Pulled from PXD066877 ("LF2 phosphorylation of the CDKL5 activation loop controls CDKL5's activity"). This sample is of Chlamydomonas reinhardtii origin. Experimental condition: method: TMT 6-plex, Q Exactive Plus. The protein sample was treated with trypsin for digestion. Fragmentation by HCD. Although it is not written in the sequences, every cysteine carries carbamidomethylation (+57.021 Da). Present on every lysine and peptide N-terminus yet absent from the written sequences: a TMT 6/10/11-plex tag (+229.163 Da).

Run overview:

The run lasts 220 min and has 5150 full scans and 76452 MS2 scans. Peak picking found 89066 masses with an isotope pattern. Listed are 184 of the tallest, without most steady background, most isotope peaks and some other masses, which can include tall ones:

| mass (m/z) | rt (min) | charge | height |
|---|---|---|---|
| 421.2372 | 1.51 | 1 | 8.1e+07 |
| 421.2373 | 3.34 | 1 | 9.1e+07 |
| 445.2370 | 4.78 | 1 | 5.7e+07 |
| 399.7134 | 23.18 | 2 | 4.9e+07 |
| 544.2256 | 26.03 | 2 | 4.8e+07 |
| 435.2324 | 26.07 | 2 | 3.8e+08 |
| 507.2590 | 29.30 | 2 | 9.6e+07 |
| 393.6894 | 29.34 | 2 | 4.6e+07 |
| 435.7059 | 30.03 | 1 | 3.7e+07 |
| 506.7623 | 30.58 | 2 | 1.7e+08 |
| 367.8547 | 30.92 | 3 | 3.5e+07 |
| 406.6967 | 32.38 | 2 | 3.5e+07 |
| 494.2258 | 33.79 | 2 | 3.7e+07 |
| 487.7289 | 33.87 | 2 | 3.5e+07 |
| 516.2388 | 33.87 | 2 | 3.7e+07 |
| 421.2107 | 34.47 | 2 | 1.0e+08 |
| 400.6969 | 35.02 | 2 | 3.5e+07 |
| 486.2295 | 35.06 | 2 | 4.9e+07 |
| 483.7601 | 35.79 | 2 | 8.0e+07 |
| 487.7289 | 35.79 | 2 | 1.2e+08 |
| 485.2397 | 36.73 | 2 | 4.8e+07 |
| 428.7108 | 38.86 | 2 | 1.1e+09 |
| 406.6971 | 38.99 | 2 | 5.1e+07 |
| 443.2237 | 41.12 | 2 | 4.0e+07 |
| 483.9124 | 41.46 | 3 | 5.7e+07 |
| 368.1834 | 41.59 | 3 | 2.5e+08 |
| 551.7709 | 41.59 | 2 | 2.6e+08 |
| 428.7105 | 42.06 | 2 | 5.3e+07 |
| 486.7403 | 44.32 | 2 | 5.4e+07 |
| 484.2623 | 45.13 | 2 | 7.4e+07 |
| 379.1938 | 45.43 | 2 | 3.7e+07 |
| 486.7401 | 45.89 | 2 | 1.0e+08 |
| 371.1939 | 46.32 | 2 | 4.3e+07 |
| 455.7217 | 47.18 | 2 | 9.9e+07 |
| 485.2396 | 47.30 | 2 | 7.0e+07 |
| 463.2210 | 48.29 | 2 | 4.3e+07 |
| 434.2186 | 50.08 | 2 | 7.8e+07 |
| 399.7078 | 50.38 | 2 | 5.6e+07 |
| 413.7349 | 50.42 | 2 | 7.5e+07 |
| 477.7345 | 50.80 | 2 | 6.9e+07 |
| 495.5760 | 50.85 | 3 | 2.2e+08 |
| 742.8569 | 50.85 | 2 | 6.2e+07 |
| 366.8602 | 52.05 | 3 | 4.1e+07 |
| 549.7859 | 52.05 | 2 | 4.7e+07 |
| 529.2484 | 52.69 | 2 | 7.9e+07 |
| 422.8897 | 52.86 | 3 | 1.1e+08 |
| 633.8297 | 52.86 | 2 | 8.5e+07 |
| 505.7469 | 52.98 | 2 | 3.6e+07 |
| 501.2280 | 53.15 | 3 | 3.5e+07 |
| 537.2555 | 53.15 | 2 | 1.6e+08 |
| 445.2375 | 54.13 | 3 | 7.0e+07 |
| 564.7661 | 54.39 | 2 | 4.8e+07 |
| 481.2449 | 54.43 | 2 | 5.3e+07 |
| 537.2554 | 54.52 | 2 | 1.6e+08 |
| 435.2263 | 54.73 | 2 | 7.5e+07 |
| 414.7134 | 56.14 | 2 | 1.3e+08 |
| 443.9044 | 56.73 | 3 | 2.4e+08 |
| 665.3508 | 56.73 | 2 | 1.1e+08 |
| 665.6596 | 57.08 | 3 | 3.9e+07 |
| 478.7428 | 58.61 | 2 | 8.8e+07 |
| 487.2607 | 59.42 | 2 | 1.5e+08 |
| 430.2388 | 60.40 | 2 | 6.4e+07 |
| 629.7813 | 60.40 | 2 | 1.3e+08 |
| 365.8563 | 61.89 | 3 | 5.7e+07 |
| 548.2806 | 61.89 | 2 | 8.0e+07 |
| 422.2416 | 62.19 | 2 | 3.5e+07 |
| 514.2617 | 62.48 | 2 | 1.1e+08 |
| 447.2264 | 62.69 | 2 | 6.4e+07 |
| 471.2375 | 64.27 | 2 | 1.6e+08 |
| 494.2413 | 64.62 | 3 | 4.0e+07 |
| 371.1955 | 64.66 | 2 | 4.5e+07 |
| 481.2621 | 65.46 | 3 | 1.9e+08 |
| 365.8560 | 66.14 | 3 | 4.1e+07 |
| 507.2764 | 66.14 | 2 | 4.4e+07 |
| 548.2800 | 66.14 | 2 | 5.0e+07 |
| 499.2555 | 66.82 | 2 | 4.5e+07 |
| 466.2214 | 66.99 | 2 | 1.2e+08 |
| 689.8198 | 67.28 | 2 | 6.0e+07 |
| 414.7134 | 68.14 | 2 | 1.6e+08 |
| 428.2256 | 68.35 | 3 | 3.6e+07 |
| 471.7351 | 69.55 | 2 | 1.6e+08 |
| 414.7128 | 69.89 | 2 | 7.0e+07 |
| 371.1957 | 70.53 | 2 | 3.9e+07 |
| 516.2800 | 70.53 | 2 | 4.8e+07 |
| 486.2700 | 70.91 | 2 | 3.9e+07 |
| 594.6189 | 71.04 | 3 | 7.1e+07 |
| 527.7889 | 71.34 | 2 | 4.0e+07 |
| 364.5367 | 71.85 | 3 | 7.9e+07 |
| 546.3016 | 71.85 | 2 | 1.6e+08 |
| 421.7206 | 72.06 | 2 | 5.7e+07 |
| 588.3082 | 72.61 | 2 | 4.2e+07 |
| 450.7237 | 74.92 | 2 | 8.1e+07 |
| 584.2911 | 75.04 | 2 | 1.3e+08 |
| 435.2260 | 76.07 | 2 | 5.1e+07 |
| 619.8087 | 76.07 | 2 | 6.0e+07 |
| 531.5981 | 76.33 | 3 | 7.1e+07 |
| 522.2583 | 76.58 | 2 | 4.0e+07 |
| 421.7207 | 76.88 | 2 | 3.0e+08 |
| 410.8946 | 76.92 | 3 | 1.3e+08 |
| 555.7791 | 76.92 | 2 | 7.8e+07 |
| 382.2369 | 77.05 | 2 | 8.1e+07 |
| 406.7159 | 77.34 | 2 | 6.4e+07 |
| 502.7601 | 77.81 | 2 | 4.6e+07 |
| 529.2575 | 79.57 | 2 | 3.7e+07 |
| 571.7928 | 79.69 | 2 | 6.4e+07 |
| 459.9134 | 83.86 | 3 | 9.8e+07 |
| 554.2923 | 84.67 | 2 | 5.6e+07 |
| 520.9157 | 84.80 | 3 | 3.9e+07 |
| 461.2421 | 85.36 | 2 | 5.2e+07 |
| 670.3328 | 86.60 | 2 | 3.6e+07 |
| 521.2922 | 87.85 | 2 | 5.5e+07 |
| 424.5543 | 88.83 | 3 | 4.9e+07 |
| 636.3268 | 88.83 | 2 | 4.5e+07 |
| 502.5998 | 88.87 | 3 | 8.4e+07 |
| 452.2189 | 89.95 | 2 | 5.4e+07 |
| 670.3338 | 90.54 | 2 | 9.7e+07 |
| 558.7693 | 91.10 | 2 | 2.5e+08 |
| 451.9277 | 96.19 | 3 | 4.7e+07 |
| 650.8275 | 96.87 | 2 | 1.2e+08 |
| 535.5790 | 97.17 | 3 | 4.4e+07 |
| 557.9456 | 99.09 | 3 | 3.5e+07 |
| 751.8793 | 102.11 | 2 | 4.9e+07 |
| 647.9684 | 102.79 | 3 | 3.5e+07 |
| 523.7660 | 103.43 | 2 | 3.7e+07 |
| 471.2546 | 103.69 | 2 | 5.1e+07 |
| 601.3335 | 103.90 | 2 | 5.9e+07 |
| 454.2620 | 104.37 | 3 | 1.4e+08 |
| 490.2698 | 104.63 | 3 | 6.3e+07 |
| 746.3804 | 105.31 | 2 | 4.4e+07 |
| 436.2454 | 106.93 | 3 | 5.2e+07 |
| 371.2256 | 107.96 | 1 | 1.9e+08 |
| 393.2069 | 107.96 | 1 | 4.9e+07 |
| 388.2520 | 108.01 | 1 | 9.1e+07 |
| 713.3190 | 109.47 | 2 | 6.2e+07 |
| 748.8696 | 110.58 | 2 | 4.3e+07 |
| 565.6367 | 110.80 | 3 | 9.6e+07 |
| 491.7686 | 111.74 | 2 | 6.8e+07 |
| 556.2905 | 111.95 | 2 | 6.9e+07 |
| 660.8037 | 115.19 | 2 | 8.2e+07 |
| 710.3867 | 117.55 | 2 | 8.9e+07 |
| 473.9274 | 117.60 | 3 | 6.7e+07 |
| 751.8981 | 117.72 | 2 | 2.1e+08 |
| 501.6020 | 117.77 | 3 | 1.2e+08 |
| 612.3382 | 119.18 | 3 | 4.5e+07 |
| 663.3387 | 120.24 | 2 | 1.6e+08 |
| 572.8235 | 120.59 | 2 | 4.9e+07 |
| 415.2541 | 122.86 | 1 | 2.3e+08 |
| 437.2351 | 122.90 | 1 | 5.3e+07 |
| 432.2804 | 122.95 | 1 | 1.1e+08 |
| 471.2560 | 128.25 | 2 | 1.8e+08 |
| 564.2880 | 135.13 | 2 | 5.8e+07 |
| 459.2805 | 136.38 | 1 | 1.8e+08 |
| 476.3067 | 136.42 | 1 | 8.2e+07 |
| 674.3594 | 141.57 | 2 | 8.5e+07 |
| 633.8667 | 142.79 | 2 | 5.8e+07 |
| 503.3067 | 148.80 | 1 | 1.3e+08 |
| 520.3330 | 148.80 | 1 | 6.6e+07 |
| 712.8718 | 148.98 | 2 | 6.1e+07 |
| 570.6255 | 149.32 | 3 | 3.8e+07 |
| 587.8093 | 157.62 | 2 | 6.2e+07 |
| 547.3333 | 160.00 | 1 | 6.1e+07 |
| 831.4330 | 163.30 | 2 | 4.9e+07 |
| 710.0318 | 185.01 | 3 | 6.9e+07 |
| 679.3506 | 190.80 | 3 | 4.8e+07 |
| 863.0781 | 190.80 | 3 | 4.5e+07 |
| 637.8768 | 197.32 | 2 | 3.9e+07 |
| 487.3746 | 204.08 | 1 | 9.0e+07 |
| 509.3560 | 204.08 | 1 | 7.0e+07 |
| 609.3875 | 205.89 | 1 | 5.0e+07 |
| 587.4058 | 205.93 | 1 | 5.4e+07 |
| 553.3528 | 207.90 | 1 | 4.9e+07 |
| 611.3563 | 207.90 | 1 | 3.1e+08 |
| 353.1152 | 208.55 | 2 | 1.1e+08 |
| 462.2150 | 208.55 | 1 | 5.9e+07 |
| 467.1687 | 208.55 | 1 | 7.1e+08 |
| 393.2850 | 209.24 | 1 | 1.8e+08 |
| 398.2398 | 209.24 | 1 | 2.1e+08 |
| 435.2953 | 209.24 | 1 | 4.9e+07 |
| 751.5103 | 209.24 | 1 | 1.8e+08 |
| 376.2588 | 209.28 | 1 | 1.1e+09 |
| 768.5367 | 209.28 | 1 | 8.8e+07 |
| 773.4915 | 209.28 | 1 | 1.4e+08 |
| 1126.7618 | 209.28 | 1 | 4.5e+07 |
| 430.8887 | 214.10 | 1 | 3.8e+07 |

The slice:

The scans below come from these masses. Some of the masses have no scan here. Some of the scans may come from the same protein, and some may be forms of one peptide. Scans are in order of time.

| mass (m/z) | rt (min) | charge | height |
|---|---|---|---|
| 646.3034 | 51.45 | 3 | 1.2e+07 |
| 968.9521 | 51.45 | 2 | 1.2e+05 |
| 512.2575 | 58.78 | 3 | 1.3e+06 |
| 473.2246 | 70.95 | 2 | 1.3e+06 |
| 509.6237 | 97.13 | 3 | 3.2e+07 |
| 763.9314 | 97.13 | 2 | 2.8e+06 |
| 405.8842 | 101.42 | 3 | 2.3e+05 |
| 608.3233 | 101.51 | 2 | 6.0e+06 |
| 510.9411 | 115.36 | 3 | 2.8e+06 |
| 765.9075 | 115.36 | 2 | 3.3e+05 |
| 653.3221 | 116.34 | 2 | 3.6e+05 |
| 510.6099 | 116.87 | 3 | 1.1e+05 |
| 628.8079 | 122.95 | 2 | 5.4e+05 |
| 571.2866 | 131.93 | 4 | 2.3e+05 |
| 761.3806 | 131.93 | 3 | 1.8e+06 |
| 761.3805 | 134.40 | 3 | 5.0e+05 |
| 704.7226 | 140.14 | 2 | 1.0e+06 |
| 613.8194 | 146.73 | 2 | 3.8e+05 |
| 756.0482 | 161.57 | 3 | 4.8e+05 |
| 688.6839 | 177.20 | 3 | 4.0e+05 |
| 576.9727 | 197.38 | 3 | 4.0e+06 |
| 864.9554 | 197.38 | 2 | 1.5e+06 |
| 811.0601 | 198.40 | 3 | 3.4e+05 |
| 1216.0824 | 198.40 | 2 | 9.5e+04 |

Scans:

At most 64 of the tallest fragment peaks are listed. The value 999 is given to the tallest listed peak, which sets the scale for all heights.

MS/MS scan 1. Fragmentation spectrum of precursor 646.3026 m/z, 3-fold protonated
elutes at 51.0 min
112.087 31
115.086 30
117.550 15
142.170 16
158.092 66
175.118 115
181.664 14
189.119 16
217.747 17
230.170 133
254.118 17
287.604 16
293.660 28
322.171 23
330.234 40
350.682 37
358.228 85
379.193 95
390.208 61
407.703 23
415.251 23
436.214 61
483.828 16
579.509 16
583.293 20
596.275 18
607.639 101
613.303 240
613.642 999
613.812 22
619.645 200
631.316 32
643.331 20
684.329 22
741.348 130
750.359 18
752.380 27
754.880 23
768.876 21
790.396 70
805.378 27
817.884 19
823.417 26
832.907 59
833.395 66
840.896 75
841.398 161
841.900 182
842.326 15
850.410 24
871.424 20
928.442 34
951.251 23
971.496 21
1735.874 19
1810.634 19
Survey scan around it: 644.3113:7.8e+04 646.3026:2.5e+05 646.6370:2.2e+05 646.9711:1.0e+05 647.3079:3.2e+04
Best candidate: QGGGGGGGGGGAARPGS[+79.9663]SAGR [0.90]; QGGGGGGGGGGAARPGSS[+79.9663]AGR [0.05]
Same sequence; the site is what is uncertain.
Protein: Kinesin-like protein FLA10 (FLA10, P46869)
Annotation for the leading candidate: 112.087: R-17 immonium, 158.092: y1-17, 175.118: y1, 230.170: cleaved tag, 330.234: a1, 358.228: b1, 390.208: y4, 415.251: b2, 613.303: y7-98, 613.642: parent-98(3+), 613.812: b14(2+), 643.331: b6, 684.329: y18-98(2+), 741.348: y20-98(2+), 768.876: b18-98(2+), 832.907: b20-98(2+), 871.424: b10, 928.442: b11

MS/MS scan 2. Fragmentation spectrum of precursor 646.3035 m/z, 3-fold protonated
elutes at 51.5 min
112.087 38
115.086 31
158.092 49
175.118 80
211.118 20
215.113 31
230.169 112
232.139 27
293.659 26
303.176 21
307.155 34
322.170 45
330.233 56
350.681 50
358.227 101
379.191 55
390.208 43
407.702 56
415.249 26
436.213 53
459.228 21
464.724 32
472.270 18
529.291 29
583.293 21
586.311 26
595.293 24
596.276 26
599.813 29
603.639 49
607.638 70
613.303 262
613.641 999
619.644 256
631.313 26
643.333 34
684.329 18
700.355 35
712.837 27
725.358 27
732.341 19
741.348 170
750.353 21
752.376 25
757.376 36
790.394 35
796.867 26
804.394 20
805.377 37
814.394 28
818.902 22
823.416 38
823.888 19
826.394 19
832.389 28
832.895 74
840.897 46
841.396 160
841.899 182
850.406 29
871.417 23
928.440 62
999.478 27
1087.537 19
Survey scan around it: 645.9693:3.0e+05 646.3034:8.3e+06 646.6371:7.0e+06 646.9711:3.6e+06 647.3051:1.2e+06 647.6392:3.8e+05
Same precursor as scan 1. Recurring here: that scan's b1, b2, b6, b10, b11, y1 and y4.
Best candidate: QGGGGGGGGGGAARPGS[+79.9663]SAGR [0.98]
Protein: Kinesin-like protein FLA10 (FLA10, P46869)
Annotation: 112.087: R-17 immonium, 158.092: y1-17, 175.118: y1, 215.113: y2-17, 230.169: cleaved tag, 232.139: y2, 303.176: y3, 307.155: y7-98(2+), 330.233: a1, 358.227: b1, 390.208: y4, 415.249: b2, 459.228: y5-98, 472.270: b3, 529.291: b4, 586.311: b5, 613.303: y7-98, 613.641: parent-98(3+), 643.333: b6, 684.329: y18-98(2+), 700.355: b7, 712.837: y19-98(2+), 725.358: b17-98(2+), 741.348: y20-98(2+), 757.376: b8, 804.394: b19-98(2+), 814.394: b9, 832.895: b20-98(2+), 871.417: b10, 928.440: b11, 999.478: b12

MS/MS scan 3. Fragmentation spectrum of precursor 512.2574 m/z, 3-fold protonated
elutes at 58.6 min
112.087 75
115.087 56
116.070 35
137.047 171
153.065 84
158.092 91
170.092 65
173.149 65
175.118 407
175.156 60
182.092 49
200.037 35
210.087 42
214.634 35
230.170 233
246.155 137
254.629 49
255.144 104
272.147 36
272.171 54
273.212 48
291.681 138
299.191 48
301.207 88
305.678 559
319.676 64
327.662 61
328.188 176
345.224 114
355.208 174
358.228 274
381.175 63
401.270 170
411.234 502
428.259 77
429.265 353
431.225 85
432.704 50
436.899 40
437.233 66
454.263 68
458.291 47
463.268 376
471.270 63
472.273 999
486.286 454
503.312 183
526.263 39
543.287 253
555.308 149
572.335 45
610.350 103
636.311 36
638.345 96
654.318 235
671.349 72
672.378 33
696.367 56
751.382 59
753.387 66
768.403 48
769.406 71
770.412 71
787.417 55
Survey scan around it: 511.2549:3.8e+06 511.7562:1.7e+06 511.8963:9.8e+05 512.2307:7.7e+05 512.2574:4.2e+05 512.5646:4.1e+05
Best candidate: QAEVM[+15.9949]GMDPVGR [0.65]; QAEVMGM[+15.9949]DPVGR [0.25]
Same sequence; the site is what is uncertain.
Protein: Flagellar associated protein (CHLRE_05g238280v5, A0A2K3DSZ7)
Annotation for the leading candidate: 112.087: R-17 immonium, 158.092: y1-17, 175.118: y1, 214.634: y4(2+), 230.170: cleaved tag, 272.147: y5(2+), 358.228: b1, 401.270: a2, 411.234: y4-17, 428.259: y4, 429.265: b2, 526.263: y5-17, 543.287: y5

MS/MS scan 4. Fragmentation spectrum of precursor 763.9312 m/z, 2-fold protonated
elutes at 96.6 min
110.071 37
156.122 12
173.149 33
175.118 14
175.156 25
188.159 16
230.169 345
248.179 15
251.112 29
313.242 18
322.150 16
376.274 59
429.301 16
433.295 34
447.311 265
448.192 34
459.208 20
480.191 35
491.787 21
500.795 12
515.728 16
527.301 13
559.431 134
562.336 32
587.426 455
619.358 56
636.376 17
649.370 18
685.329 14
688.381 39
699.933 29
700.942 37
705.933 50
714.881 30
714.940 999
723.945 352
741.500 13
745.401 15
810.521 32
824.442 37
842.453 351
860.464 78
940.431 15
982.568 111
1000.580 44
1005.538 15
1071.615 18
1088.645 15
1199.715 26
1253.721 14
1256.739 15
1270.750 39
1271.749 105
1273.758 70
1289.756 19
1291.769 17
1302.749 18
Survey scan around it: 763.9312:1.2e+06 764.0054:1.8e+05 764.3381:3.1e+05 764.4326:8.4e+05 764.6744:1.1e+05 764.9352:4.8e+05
Best candidate: KPGS[+79.9663]GDAK [0.99]
Protein: Flagellar associated protein (CHLRE_05g238280v5, A0A2K3DSZ7)
Annotation: 230.169: cleaved tag, 376.274: y1, 429.301: y2-18, 447.311: y2, 491.787: b6-98(2+), 527.301: b7-98(2+), 559.431: a1, 562.336: y3, 587.426: b1, 619.358: y4, 688.381: y5-98, 714.940: parent-98(2+), 741.500: b3, 745.401: y6-98, 810.521: b4-98, 842.453: y7-98, 940.431: y7, 982.568: b6-98

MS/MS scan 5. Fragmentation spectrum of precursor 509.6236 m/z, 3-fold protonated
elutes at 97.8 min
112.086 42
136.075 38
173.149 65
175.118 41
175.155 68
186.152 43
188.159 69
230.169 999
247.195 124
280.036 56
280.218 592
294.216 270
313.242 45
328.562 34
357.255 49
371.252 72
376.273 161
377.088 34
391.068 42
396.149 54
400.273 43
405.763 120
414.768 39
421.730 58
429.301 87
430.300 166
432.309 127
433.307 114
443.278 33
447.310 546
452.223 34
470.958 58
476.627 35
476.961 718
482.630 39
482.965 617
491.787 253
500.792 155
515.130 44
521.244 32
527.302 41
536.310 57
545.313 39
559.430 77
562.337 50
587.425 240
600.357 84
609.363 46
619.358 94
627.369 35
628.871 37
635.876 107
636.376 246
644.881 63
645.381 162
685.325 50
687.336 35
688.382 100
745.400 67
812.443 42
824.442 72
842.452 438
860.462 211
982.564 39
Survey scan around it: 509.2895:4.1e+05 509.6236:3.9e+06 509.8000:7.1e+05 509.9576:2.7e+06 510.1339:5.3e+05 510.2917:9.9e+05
The same neutral mass as scan 4, in a different charge state. The peaks in common include scan 4's b1, y1, y2, y3 and y4.
Best candidate: KPGS[+79.9663]GDAK [0.99]
Protein: Flagellar associated protein (CHLRE_05g238280v5, A0A2K3DSZ7)
Annotation: 230.169: cleaved tag, 294.216: b1(2+), 371.252: b3(2+), 376.273: y1, 405.763: b4-98(2+), 421.730: y7-98(2+), 429.301: y2-18, 447.310: y2, 476.961: parent-98(3+), 491.787: b6-98(2+), 527.302: b7-98(2+), 545.313: y3-17, 559.430: a1, 562.337: y3, 587.425: b1, 619.358: y4, 688.382: y5-98, 745.400: y6-98, 842.452: y7-98, 982.564: b6-98

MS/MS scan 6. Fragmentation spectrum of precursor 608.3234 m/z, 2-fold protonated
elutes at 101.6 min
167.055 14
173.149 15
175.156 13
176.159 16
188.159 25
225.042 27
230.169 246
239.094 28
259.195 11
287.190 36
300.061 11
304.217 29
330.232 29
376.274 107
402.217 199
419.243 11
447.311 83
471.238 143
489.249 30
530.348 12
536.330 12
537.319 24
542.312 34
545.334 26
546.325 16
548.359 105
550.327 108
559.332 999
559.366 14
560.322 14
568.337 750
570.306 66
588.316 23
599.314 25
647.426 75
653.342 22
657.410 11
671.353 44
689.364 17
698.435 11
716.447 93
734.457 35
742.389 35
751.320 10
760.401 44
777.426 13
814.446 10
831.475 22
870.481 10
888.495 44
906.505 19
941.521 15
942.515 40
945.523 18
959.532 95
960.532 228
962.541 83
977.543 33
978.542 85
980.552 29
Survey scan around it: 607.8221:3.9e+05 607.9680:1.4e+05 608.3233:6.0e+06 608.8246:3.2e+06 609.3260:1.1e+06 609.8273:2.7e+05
Best candidate: GDS[+79.9663]VTAK [0.98]
Protein: Uncharacterized protein (CHLRE_12g512650v5, A0A2K3D2I1)
Annotation: 230.169: cleaved tag, 259.195: a1, 287.190: b1, 376.274: y1, 402.217: b2, 447.311: y2, 471.238: b3-98, 530.348: y3-18, 548.359: y3, 559.332: parent-98(2+), 570.306: b4-98, 599.314: parent-18(2+), 647.426: y4, 671.353: b5-98, 716.447: y5-98, 742.389: b6-98, 751.320: b5-18, 831.475: y6-98

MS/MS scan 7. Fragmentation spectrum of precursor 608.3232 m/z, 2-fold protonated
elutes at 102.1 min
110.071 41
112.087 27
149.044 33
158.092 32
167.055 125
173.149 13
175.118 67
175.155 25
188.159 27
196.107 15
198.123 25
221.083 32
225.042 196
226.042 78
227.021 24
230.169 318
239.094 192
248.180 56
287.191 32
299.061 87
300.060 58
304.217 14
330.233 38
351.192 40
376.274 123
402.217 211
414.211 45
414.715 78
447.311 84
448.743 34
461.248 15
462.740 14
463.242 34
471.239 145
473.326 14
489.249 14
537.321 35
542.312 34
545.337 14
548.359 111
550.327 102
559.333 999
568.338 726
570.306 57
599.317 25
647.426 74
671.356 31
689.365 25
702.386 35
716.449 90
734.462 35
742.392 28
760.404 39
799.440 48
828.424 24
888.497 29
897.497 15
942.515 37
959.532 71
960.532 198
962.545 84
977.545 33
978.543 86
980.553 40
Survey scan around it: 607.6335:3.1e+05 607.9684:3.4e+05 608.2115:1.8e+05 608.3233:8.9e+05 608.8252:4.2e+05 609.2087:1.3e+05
Same precursor as scan 6. The peaks in common include that scan's b1, b2, y1, y2, y3 and y4.
Best candidate: GDS[+79.9663]VTAK [0.99]
Protein: Uncharacterized protein (CHLRE_12g512650v5, A0A2K3D2I1)
Annotation: 230.169: cleaved tag, 287.191: b1, 376.274: y1, 402.217: b2, 447.311: y2, 471.239: b3-98, 548.359: y3, 559.333: parent-98(2+), 570.306: b4-98, 599.317: parent-18(2+), 647.426: y4, 671.356: b5-98, 716.449: y5-98, 742.392: b6-98

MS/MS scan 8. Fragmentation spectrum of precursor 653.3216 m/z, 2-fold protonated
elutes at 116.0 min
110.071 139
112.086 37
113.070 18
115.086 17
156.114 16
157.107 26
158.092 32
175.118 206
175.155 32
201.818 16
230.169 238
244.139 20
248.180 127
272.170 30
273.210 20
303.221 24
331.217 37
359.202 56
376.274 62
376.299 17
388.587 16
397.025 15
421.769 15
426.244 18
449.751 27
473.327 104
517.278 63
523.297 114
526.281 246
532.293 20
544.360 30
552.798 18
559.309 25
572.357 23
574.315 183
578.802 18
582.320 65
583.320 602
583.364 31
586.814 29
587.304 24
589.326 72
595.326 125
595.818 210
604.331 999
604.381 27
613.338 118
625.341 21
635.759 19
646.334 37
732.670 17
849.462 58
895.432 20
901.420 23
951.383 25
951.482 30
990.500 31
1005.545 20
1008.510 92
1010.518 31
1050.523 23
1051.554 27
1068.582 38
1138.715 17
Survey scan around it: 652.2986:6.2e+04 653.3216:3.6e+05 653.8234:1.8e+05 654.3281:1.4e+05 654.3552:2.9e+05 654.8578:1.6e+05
Best candidate: unassigned

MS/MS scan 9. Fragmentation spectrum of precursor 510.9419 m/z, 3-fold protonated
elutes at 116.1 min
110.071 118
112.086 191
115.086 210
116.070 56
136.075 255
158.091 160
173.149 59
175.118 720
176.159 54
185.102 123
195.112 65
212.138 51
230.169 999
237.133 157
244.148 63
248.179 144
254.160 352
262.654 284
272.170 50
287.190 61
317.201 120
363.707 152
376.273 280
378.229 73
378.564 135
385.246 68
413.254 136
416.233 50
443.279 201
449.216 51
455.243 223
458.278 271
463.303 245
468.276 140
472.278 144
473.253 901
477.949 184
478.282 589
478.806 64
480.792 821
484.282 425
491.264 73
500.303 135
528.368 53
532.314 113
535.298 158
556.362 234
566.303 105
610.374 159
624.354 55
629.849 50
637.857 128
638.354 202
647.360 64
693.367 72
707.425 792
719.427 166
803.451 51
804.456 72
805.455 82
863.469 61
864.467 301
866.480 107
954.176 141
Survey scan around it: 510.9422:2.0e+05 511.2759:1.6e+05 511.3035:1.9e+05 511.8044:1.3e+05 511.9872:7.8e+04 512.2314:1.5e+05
Best candidate: GGVGLRQPS[+79.9663]PPR via the M+1 peak [0.85]; SS[+79.9663]SPRPFSK [0.10]
The evidence is split between these peptides.
Protein: MYND-type domain-containing protein (CHLRE_05g232300v5, A0A2K3DRW6)
Annotation for the leading candidate: 112.086: R-17 immonium, 158.091: y1-17, 175.118: y1, 230.169: cleaved tag, 254.160: y2-18, 272.170: y2, 287.190: b1, 385.246: b6(2+), 443.279: b3, 477.949: parent-98(3+), 478.282: parent-98(3+) M+1, 500.303: b4, 532.314: b9-98(2+), 535.298: y5-98

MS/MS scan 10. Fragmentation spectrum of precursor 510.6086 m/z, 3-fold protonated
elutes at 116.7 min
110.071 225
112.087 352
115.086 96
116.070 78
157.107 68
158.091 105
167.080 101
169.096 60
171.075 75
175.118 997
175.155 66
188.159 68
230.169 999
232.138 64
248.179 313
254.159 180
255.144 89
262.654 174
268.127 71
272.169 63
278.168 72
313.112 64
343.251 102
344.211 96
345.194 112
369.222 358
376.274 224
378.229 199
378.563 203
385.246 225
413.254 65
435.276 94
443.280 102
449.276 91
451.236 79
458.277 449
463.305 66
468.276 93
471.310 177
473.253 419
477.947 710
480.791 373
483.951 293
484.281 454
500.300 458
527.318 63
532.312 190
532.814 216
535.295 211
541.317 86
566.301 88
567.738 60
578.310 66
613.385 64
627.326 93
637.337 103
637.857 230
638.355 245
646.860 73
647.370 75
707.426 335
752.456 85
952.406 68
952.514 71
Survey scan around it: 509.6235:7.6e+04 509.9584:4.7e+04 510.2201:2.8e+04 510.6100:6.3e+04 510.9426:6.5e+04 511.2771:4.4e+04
Best candidate: GGVGLRQPS[+79.9663]PPR [0.95]
Protein: MYND-type domain-containing protein (CHLRE_05g232300v5, A0A2K3DRW6)
Annotation: 112.087: R-17 immonium, 157.107: y1-18, 158.091: y1-17, 175.118: y1, 230.169: cleaved tag, 254.159: y2-18, 255.144: y2-17, 272.169: y2, 344.211: b2, 369.222: y3, 385.246: b6(2+), 443.280: b3, 449.276: b7(2+), 477.947: parent-98(3+), 500.300: b4, 532.312: b9-98(2+), 532.814: b9-98(2+) M+1, 535.295: y5-98, 613.385: b5, 752.456: b6-17

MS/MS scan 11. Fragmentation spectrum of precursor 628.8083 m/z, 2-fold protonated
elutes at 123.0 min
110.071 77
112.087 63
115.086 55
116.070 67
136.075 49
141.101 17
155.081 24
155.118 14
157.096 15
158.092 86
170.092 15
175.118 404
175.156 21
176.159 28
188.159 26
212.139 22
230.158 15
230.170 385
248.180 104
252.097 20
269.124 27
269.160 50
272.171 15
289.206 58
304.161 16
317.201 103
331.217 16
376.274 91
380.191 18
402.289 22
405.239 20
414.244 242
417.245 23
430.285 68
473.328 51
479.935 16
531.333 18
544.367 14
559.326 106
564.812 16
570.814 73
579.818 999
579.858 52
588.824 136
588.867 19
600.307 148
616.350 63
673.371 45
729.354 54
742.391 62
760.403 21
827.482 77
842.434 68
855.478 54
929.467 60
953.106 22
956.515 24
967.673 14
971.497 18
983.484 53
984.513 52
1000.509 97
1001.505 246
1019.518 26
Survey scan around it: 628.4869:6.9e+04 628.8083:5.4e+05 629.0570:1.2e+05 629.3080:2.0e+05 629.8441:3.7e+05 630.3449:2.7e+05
Best candidate: SLEGGS[+79.9663]LER [0.99]
Protein: Uncharacterized protein (CHLRE_12g512650v5, A0A2K3D2I1)
Annotation: 112.087: R-17 immonium, 158.092: y1-17, 175.118: y1, 230.170: cleaved tag, 289.206: a1, 304.161: y2, 317.201: b1, 402.289: a2, 417.245: y3, 430.285: b2, 531.333: a3, 559.326: b3, 579.818: parent-98(2+), 600.307: y6-98, 616.350: b4, 673.371: b5, 729.354: y7-98, 742.391: b6-98, 842.434: y8-98, 855.478: b7-98, 984.513: b8-98

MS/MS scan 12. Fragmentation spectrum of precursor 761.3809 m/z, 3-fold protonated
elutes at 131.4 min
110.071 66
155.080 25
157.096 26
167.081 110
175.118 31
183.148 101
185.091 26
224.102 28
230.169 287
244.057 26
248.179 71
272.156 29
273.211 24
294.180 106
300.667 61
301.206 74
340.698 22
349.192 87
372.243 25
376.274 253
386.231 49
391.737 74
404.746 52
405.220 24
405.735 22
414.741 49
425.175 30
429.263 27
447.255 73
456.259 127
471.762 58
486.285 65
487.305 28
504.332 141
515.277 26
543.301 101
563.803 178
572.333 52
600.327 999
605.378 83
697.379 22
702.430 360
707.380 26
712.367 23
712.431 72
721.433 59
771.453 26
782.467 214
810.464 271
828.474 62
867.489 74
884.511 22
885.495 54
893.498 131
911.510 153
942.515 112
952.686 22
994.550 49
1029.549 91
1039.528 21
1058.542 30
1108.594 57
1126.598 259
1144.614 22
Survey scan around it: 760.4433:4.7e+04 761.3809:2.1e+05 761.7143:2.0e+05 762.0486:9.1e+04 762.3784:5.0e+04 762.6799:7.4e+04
Best candidate: AAGGGGPITM[+15.9949]PSGGGS[+79.9663]PTQK [0.99]
Protein: Kinesin-like protein FLA10 (FLA10, P46869)
Annotation: 155.080: int. GP, 157.096: int. PS-28, 167.081: int. PS-18, 185.091: int. PS, 230.169: cleaved tag, 273.211: a1, 301.206: b1, 372.243: b2, 376.274: y1, 386.231: y5-98(2+), 414.741: y6-98(2+), 429.263: b3, 471.762: y8-98(2+), 486.285: b4, 487.305: y2-17, 504.332: y2, 515.277: y9-98(2+), 543.301: b5, 563.803: y10-98(2+), 572.333: a6, 600.327: b6, 605.378: y3, 697.379: b7, 702.430: y4, 771.453: y5-98, 782.467: a8, 810.464: b8, 828.474: y6-98, 885.495: y7-98, 893.498: b9-18, 911.510: b9, 942.515: y8-98, 994.550: b10-64, 1029.549: y9-98, 1058.542: b10, 1126.598: y10-98

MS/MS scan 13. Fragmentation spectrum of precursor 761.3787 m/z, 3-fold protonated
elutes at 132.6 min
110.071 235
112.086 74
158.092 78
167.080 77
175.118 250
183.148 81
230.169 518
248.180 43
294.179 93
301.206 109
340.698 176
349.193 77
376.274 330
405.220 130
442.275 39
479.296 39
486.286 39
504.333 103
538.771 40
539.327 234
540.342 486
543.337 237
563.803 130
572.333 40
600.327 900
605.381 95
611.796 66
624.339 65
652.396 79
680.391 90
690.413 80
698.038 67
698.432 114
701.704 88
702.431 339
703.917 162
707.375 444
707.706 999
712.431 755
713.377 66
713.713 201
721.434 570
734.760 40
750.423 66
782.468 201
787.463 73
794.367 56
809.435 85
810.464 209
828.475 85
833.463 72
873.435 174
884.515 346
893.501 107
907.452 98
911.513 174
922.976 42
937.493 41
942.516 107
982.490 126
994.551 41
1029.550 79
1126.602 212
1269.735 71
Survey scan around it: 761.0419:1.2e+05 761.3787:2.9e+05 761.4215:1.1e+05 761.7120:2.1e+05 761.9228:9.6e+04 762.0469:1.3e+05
Same precursor as scan 12. The peaks in common include that scan's b4, b6, b8, b9, y1, y2, y3 and y4.
Best candidate: AAGGGGPITM[+15.9949]PSGGGS[+79.9663]PTQK [0.98]
Protein: Kinesin-like protein FLA10 (FLA10, P46869)
Annotation: 230.169: cleaved tag, 301.206: b1, 376.274: y1, 486.286: b4, 504.333: y2, 563.803: y10-98(2+), 572.333: a6, 600.327: b6, 605.381: y3, 702.431: y4, 782.468: a8, 810.464: b8, 828.475: y6-98, 893.501: b9-18, 911.513: b9, 942.516: y8-98, 994.551: b10-64, 1029.550: y9-98, 1126.602: y10-98

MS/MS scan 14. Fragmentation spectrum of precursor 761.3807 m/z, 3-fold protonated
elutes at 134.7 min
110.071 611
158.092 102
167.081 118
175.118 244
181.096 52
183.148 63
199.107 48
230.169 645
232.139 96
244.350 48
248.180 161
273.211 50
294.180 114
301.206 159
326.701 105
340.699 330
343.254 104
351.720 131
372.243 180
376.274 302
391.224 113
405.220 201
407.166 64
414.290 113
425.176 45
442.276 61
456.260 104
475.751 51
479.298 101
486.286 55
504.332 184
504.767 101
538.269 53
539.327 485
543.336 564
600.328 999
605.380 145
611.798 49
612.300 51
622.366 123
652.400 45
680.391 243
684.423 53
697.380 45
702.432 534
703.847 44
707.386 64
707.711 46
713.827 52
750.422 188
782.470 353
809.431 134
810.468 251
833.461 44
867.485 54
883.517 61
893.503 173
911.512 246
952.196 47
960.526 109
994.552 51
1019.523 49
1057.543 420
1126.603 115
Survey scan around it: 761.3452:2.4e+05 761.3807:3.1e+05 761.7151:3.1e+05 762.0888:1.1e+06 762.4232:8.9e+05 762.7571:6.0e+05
Same precursor as scan 12, but 3 min later. A modification may sit on another residue here, which would move the fragments between the two sites. Shared peaks include that scan's b6, b7, b8, b9, y1, y2, y3 and y4.
Best candidate: AAGGGGPITM[+15.9949]PS[+79.9663]GGGSPTQK [0.65]; AAGGGGPITM[+15.9949]PSGGGS[+79.9663]PTQK [0.30]
Same sequence; the site is what is uncertain.
Protein: Kinesin-like protein FLA10 (FLA10, P46869)
Annotation for the leading candidate: 230.169: cleaved tag, 273.211: a1, 301.206: b1, 351.720: y4(2+), 372.243: b2, 376.274: y1, 486.286: b4, 504.332: y2, 600.328: b6, 605.380: y3, 684.423: y4-18, 697.380: b7, 702.432: y4, 782.470: a8, 810.468: b8, 883.517: a9, 893.503: b9-18, 911.512: b9, 960.526: y8, 994.552: b10-64, 1126.603: y10-98

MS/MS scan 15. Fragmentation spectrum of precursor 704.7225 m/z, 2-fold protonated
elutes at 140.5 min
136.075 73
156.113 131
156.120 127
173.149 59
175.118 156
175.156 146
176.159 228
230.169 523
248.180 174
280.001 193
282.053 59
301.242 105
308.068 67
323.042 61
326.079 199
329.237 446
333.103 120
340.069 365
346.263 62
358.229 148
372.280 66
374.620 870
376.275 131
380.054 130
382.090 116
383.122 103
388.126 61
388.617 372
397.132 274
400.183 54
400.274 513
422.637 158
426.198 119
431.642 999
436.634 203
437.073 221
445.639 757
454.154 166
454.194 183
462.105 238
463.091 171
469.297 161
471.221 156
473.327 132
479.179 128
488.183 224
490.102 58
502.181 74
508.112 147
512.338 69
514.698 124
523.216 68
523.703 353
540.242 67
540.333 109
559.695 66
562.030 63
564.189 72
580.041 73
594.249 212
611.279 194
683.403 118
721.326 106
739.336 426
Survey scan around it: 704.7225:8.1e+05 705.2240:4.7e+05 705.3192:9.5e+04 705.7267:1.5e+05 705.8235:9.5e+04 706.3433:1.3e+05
Best candidate: none found

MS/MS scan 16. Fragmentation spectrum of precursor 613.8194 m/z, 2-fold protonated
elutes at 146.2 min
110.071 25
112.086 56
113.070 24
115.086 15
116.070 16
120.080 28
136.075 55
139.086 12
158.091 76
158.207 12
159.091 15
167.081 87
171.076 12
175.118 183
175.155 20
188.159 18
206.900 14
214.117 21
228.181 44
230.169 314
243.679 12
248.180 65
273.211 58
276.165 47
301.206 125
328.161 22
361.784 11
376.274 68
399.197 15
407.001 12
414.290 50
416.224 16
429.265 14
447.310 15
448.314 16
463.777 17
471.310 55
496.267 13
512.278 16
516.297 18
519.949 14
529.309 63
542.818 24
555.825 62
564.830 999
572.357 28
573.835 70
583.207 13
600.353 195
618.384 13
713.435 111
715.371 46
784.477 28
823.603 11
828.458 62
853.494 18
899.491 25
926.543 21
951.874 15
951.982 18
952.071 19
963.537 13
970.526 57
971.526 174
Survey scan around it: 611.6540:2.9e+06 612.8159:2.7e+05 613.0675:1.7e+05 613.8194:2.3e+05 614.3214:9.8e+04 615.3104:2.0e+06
Best candidate: ALGELAS[+79.9663]TR [0.98]
Protein: Flagellar associated protein (CHLRE_05g238280v5, A0A2K3DSZ7)
Annotation: 112.086: R-17 immonium, 158.091: y1-17, 175.118: y1, 230.169: cleaved tag, 273.211: a1, 276.165: y2, 301.206: b1, 414.290: b2, 416.224: y4-98, 471.310: b3, 529.309: y5-98, 564.830: parent-98(2+), 572.357: a4, 600.353: b4, 713.435: b5, 715.371: y7-98, 784.477: b6, 828.458: y8-98, 853.494: b7-98

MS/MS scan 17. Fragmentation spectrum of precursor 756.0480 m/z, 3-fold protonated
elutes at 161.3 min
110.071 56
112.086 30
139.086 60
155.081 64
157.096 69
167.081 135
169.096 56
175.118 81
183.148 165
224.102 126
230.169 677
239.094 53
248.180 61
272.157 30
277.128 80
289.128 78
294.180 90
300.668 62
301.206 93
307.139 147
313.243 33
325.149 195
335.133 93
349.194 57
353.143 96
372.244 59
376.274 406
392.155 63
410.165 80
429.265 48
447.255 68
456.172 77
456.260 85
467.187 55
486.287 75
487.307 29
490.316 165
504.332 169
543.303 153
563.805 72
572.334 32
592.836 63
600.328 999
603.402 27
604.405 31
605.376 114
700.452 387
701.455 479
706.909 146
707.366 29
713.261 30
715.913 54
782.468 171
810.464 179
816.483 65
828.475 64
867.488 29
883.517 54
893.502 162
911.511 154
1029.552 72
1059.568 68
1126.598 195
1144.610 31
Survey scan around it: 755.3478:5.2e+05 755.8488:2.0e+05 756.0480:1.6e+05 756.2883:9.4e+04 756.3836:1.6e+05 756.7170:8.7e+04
Relative to scan 13, this peptide measures about 15.99 Da lighter. Recurring here: that scan's b1, b4, b6, b8, b9, y1, y2 and y3.
Best candidate: AAGGGGPITMPSGGGS[+79.9663]PTQK [0.90]
Protein: Kinesin-like protein FLA10 (FLA10, P46869)
Annotation: 230.169: cleaved tag, 301.206: b1, 372.244: b2, 376.274: y1, 429.265: b3, 486.287: b4, 487.307: y2-17, 504.332: y2, 543.303: b5, 563.805: y10-98(2+), 572.334: a6, 600.328: b6, 605.376: y3, 782.468: a8, 810.464: b8, 828.475: y6-98, 883.517: a9, 893.502: b9-18, 911.511: b9, 1029.552: y9-98, 1126.598: y10-98

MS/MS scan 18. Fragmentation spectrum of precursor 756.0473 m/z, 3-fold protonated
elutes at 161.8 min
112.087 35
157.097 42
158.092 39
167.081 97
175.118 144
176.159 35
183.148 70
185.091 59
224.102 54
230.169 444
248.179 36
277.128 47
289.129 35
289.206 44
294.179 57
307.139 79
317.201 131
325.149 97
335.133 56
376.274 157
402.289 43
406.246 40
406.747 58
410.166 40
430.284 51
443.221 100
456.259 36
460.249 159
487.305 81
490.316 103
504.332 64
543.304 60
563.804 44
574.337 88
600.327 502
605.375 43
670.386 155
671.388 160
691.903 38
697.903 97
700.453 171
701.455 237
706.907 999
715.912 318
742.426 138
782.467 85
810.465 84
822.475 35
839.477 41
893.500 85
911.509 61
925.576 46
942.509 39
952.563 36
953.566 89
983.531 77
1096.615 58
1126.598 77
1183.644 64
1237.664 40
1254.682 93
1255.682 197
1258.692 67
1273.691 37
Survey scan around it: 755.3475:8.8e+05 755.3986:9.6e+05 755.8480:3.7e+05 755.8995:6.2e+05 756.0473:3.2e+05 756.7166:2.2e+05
Same precursor as scan 17. Recurring here: that scan's b5, b6, b8, b9, y1, y2 and y3.
Best candidate: AAGGGGPITMPSGGGS[+79.9663]PTQK [0.80]; AAGGGGPITMPS[+79.9663]GGGSPTQK [0.05]
Same sequence; the site is what is uncertain.
Protein: Kinesin-like protein FLA10 (FLA10, P46869)
Annotation for the leading candidate: 230.169: cleaved tag, 376.274: y1, 487.305: y2-17, 504.332: y2, 543.304: b5, 563.804: y10-98(2+), 600.327: b6, 605.375: y3, 782.467: a8, 810.465: b8, 893.500: b9-18, 911.509: b9, 942.509: y8-98, 1126.598: y10-98

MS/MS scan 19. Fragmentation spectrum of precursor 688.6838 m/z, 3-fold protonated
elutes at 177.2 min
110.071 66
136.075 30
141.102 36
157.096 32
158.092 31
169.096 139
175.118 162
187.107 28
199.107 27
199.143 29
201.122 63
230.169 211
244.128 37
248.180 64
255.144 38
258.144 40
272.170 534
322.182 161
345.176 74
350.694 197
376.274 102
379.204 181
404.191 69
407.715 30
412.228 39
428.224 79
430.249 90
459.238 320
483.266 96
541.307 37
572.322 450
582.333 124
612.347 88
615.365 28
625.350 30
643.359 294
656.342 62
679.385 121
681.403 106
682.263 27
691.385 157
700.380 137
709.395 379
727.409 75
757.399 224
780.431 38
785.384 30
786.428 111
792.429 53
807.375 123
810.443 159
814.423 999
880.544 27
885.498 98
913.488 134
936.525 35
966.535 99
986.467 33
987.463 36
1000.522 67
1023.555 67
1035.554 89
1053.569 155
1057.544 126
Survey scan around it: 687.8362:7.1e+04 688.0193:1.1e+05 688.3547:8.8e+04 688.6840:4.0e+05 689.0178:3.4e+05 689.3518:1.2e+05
Best candidate: GGDLAGGGVSGVTPALSS[+79.9663]PR [0.90]; GGDLAGGGVSGVTPALS[+79.9663]SPR [0.05]
Same sequence; the site is what is uncertain.
Protein: Uncharacterized protein (CHLRE_12g512650v5, A0A2K3D2I1)
Annotation for the leading candidate: 141.102: int. PA-28, 157.096: int. GV, 158.092: y1-17, 169.096: int. PA, 175.118: y1, 187.107: int. VS, 199.107: int. TP, 201.122: int. VT, 230.169: cleaved tag, 244.128: int. GVS, 255.144: y2-17, 258.144: int. GVT, 272.170: y2, 345.176: int. SGVT, 404.191: y7(2+), 428.224: y4-98, 459.238: b3, 541.307: y5-98, 572.322: b4, 612.347: y6-98, 615.365: a5, 625.350: b5-18, 643.359: b5, 700.380: b6, 709.395: y7-98, 757.399: b7, 786.428: a8, 807.375: y7, 810.443: y8-98, 814.423: b8, 885.498: a9, 913.488: b9, 966.535: y10-98, 1000.522: b10, 1053.569: y11-98, 1057.544: b11

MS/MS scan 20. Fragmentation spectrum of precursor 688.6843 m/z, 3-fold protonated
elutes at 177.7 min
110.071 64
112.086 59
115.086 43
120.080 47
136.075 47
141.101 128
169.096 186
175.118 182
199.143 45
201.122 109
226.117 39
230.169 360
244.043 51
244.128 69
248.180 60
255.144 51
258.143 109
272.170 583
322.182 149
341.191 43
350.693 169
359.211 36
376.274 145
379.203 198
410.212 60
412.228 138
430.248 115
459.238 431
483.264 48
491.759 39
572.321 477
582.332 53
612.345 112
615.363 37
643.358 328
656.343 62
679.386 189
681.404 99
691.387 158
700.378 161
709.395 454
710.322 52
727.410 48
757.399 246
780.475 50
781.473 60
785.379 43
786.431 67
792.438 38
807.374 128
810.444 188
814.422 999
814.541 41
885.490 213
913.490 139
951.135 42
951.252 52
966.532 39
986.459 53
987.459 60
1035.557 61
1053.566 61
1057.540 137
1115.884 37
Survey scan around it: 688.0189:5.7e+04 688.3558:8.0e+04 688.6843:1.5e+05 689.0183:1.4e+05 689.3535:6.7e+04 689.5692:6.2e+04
The same precursor as scan 19. The peaks in common include that scan's b6, b7, b8, b9, b11, y1, y2 and y7.
Best candidate: GGDLAGGGVSGVTPALSS[+79.9663]PR [0.95]
Protein: Uncharacterized protein (CHLRE_12g512650v5, A0A2K3D2I1)
Annotation: 112.086: R-17 immonium, 141.101: int. PA-28, 169.096: int. PA, 175.118: y1, 201.122: int. VT, 226.117: int. GVS-18, 230.169: cleaved tag, 244.128: int. GVS, 255.144: y2-17, 258.143: int. GVT, 272.170: y2, 341.191: y3-98, 459.238: b3, 572.321: b4, 612.345: y6-98, 615.363: a5, 643.358: b5, 700.378: b6, 709.395: y7-98, 710.322: y6, 757.399: b7, 786.431: a8, 807.374: y7, 810.444: y8-98, 814.422: b8, 885.490: a9, 913.490: b9, 966.532: y10-98, 1053.566: y11-98, 1057.540: b11

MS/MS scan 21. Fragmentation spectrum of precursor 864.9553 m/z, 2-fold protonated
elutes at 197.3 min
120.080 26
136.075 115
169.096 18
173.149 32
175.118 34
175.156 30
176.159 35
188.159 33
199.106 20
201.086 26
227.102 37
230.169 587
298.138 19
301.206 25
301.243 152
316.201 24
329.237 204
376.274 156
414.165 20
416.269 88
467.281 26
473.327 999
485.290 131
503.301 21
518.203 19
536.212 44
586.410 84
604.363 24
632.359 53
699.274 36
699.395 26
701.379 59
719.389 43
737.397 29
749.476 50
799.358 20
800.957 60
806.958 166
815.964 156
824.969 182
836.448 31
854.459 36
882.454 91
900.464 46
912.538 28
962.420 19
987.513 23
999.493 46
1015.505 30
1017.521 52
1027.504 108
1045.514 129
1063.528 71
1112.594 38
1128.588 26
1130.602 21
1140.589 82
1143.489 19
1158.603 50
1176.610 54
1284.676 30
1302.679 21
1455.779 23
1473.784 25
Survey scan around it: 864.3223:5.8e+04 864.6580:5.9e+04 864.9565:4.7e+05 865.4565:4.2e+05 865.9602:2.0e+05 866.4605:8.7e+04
Best candidate: VSS[+79.9663]FSYYIPK [0.65]; VSSFS[+79.9663]YYIPK [0.35]
Same sequence; the site is what is uncertain.
Protein: Uncharacterized protein (CHLRE_12g512650v5, A0A2K3D2I1)
Annotation for the leading candidate: 120.080: F immonium, 136.075: Y immonium, 230.169: cleaved tag, 301.243: a1, 329.237: b1, 376.274: y1, 414.165: int. SYY, 416.269: b2, 473.327: y2, 485.290: b3-98, 586.410: y3, 632.359: b4-98, 719.389: b5-98, 749.476: y4, 799.358: b5-18, 815.964: parent-98(2+), 882.454: b6-98, 912.538: y5, 962.420: b6-18, 1045.514: b7-98, 1143.489: b7, 1158.603: b8-98, 1302.679: y9-98

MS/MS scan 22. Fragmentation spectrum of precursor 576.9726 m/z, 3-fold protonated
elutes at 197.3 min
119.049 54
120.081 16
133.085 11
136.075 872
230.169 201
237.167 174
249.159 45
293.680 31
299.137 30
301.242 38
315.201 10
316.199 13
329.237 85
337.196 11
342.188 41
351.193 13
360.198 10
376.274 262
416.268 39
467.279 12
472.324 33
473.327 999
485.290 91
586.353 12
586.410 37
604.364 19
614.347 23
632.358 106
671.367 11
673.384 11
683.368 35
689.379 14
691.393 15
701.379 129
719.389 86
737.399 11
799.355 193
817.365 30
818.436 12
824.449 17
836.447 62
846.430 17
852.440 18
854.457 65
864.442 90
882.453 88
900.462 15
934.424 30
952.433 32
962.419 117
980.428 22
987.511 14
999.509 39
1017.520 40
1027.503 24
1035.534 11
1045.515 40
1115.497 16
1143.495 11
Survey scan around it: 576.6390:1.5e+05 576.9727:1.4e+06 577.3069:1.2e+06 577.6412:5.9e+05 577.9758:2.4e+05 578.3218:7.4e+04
Best candidate: VSS[+79.9663]FSYYIPK [0.95]
Protein: Uncharacterized protein (CHLRE_12g512650v5, A0A2K3D2I1)
Annotation: 120.081: F immonium, 136.075: Y immonium, 230.169: cleaved tag, 237.167: y2(2+), 301.242: a1, 329.237: b1, 376.274: y1, 416.268: b2, 473.327: y2, 485.290: b3-98, 586.410: y3, 632.358: b4-98, 719.389: b5-98, 799.355: b5-18, 817.365: b5, 882.453: b6-98, 952.433: a6, 962.419: b6-18, 980.428: b6, 1045.515: b7-98, 1115.497: a7, 1143.495: b7

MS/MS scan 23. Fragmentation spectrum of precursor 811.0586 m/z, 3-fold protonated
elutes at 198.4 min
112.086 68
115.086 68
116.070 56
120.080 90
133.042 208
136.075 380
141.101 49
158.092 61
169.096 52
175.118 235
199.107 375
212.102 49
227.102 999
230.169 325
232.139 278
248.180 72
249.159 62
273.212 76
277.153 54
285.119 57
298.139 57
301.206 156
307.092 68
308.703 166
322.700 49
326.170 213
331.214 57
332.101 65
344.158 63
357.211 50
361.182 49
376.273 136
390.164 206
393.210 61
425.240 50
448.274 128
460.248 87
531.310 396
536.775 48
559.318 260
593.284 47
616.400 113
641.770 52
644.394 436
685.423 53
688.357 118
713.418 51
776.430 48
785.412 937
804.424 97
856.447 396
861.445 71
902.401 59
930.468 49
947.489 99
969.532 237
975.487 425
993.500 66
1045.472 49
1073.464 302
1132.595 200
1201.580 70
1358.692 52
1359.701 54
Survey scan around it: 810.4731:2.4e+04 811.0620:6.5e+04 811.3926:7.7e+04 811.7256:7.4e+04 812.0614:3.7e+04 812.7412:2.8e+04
Best candidate: AFT[+79.9663]LCGNPEYLAPEVVEGR [0.99]
Protein: protein-serine/threonine phosphatase (CHLRE_10g443550v5, A0A2K3DAN5)
Annotation: 112.086: R-17 immonium, 120.080: F immonium, 133.042: C(cam) immonium, 136.075: Y immonium, 141.101: int. AP-28, 158.092: y1-17, 169.096: int. AP, 175.118: y1, 199.107: int. PE-28, 212.102: int. NP, 227.102: int. PE, 230.169: cleaved tag, 232.139: y2, 249.159: int. YL-28, 273.212: a1, 277.153: int. YL, 298.139: int. APE, 301.206: b1, 326.170: int. PEV, 332.101: int. CGN, 344.158: y3-17, 361.182: y3, 390.164: int. PEY, 393.210: y7(2+), 425.240: int. PEVV, 448.274: b2, 460.248: y4, 531.310: b3-98, 559.318: y5, 644.394: b4-98, 688.357: y6, 785.412: y7, 804.424: b5-98, 856.447: y8, 861.445: b6-98, 902.401: b5, 969.532: y9, 975.487: b7-98, 1045.472: a7, 1073.464: b7, 1132.595: y10, 1201.580: b9-98, 1358.692: y12, 1359.701: y12 M+1

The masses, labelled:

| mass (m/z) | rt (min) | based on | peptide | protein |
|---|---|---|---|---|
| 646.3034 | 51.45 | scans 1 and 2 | QGGGGGGGGGGAARPGS[+79.9663]SAGR | FLA10 |
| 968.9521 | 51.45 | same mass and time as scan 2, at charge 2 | QGGGGGGGGGGAARPGS[+79.9663]SAGR | FLA10 |
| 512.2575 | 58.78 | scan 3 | QAEVM[+15.9949]GMDPVGR (site uncertain) | Flagellar associated protein (A0A2K3DSZ7) |
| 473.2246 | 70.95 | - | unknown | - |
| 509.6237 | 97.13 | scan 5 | KPGS[+79.9663]GDAK | Flagellar associated protein (A0A2K3DSZ7) |
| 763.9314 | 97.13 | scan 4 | KPGS[+79.9663]GDAK | Flagellar associated protein (A0A2K3DSZ7) |
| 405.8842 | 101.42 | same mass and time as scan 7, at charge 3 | GDS[+79.9663]VTAK | Uncharacterized protein (A0A2K3D2I1) |
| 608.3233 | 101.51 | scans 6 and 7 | GDS[+79.9663]VTAK | Uncharacterized protein (A0A2K3D2I1) |
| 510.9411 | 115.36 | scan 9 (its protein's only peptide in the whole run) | GGVGLRQPS[+79.9663]PPR via the M+1 peak | MYND-type domain-containing protein (A0A2K3DRW6) (rests on one peptide) |
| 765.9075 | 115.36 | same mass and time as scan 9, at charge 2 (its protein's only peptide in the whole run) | GGVGLRQPS[+79.9663]PPR via the M+1 peak | MYND-type domain-containing protein (A0A2K3DRW6) (rests on one peptide) |
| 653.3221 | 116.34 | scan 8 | unknown | - |
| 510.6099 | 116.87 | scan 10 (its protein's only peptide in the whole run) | GGVGLRQPS[+79.9663]PPR | MYND-type domain-containing protein (A0A2K3DRW6) (rests on one peptide) |
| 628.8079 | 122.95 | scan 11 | SLEGGS[+79.9663]LER | Uncharacterized protein (A0A2K3D2I1) |
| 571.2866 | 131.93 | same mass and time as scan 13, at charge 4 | AAGGGGPITM[+15.9949]PSGGGS[+79.9663]PTQK | FLA10 |
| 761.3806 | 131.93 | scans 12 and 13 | AAGGGGPITM[+15.9949]PSGGGS[+79.9663]PTQK | FLA10 |
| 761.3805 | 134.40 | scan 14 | AAGGGGPITM[+15.9949]PS[+79.9663]GGGSPTQK (site uncertain) | FLA10 |
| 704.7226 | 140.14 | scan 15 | unknown | - |
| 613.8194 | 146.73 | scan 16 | ALGELAS[+79.9663]TR | Flagellar associated protein (A0A2K3DSZ7) |
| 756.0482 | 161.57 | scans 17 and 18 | AAGGGGPITMPSGGGS[+79.9663]PTQK | FLA10 |
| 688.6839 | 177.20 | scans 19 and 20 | GGDLAGGGVSGVTPALSS[+79.9663]PR | Uncharacterized protein (A0A2K3D2I1) |
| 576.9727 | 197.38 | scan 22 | VSS[+79.9663]FSYYIPK | Uncharacterized protein (A0A2K3D2I1) |
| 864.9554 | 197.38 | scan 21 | VSS[+79.9663]FSYYIPK (site uncertain) | Uncharacterized protein (A0A2K3D2I1) |
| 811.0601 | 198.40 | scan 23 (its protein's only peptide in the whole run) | AFT[+79.9663]LCGNPEYLAPEVVEGR | protein-serine/threonine phosphatase (A0A2K3DAN5) (rests on one peptide) |
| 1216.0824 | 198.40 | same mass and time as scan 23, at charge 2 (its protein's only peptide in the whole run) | AFT[+79.9663]LCGNPEYLAPEVVEGR | protein-serine/threonine phosphatase (A0A2K3DAN5) (rests on one peptide) |

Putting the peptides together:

- Scans 1, 2, 12, 13, 14, 17 and 18: 2 peptides of Kinesin-like protein FLA10 (FLA10, P46869). These scans cover residues 386-405 and 704-724 of its 786 residues.
- Scans 3, 4, 5 and 16: 3 peptides of Flagellar associated protein (CHLRE_05g238280v5, A0A2K3DSZ7). These scans cover residues 43-51, 85-92 and 163-174 of its 240 residues.
- Scans 6, 7, 11, 19, 20, 21 and 22: 4 peptides of Uncharacterized protein (CHLRE_12g512650v5, A0A2K3D2I1). These scans cover residues 50-56, 276-285 and 779-807 of its 1789 residues.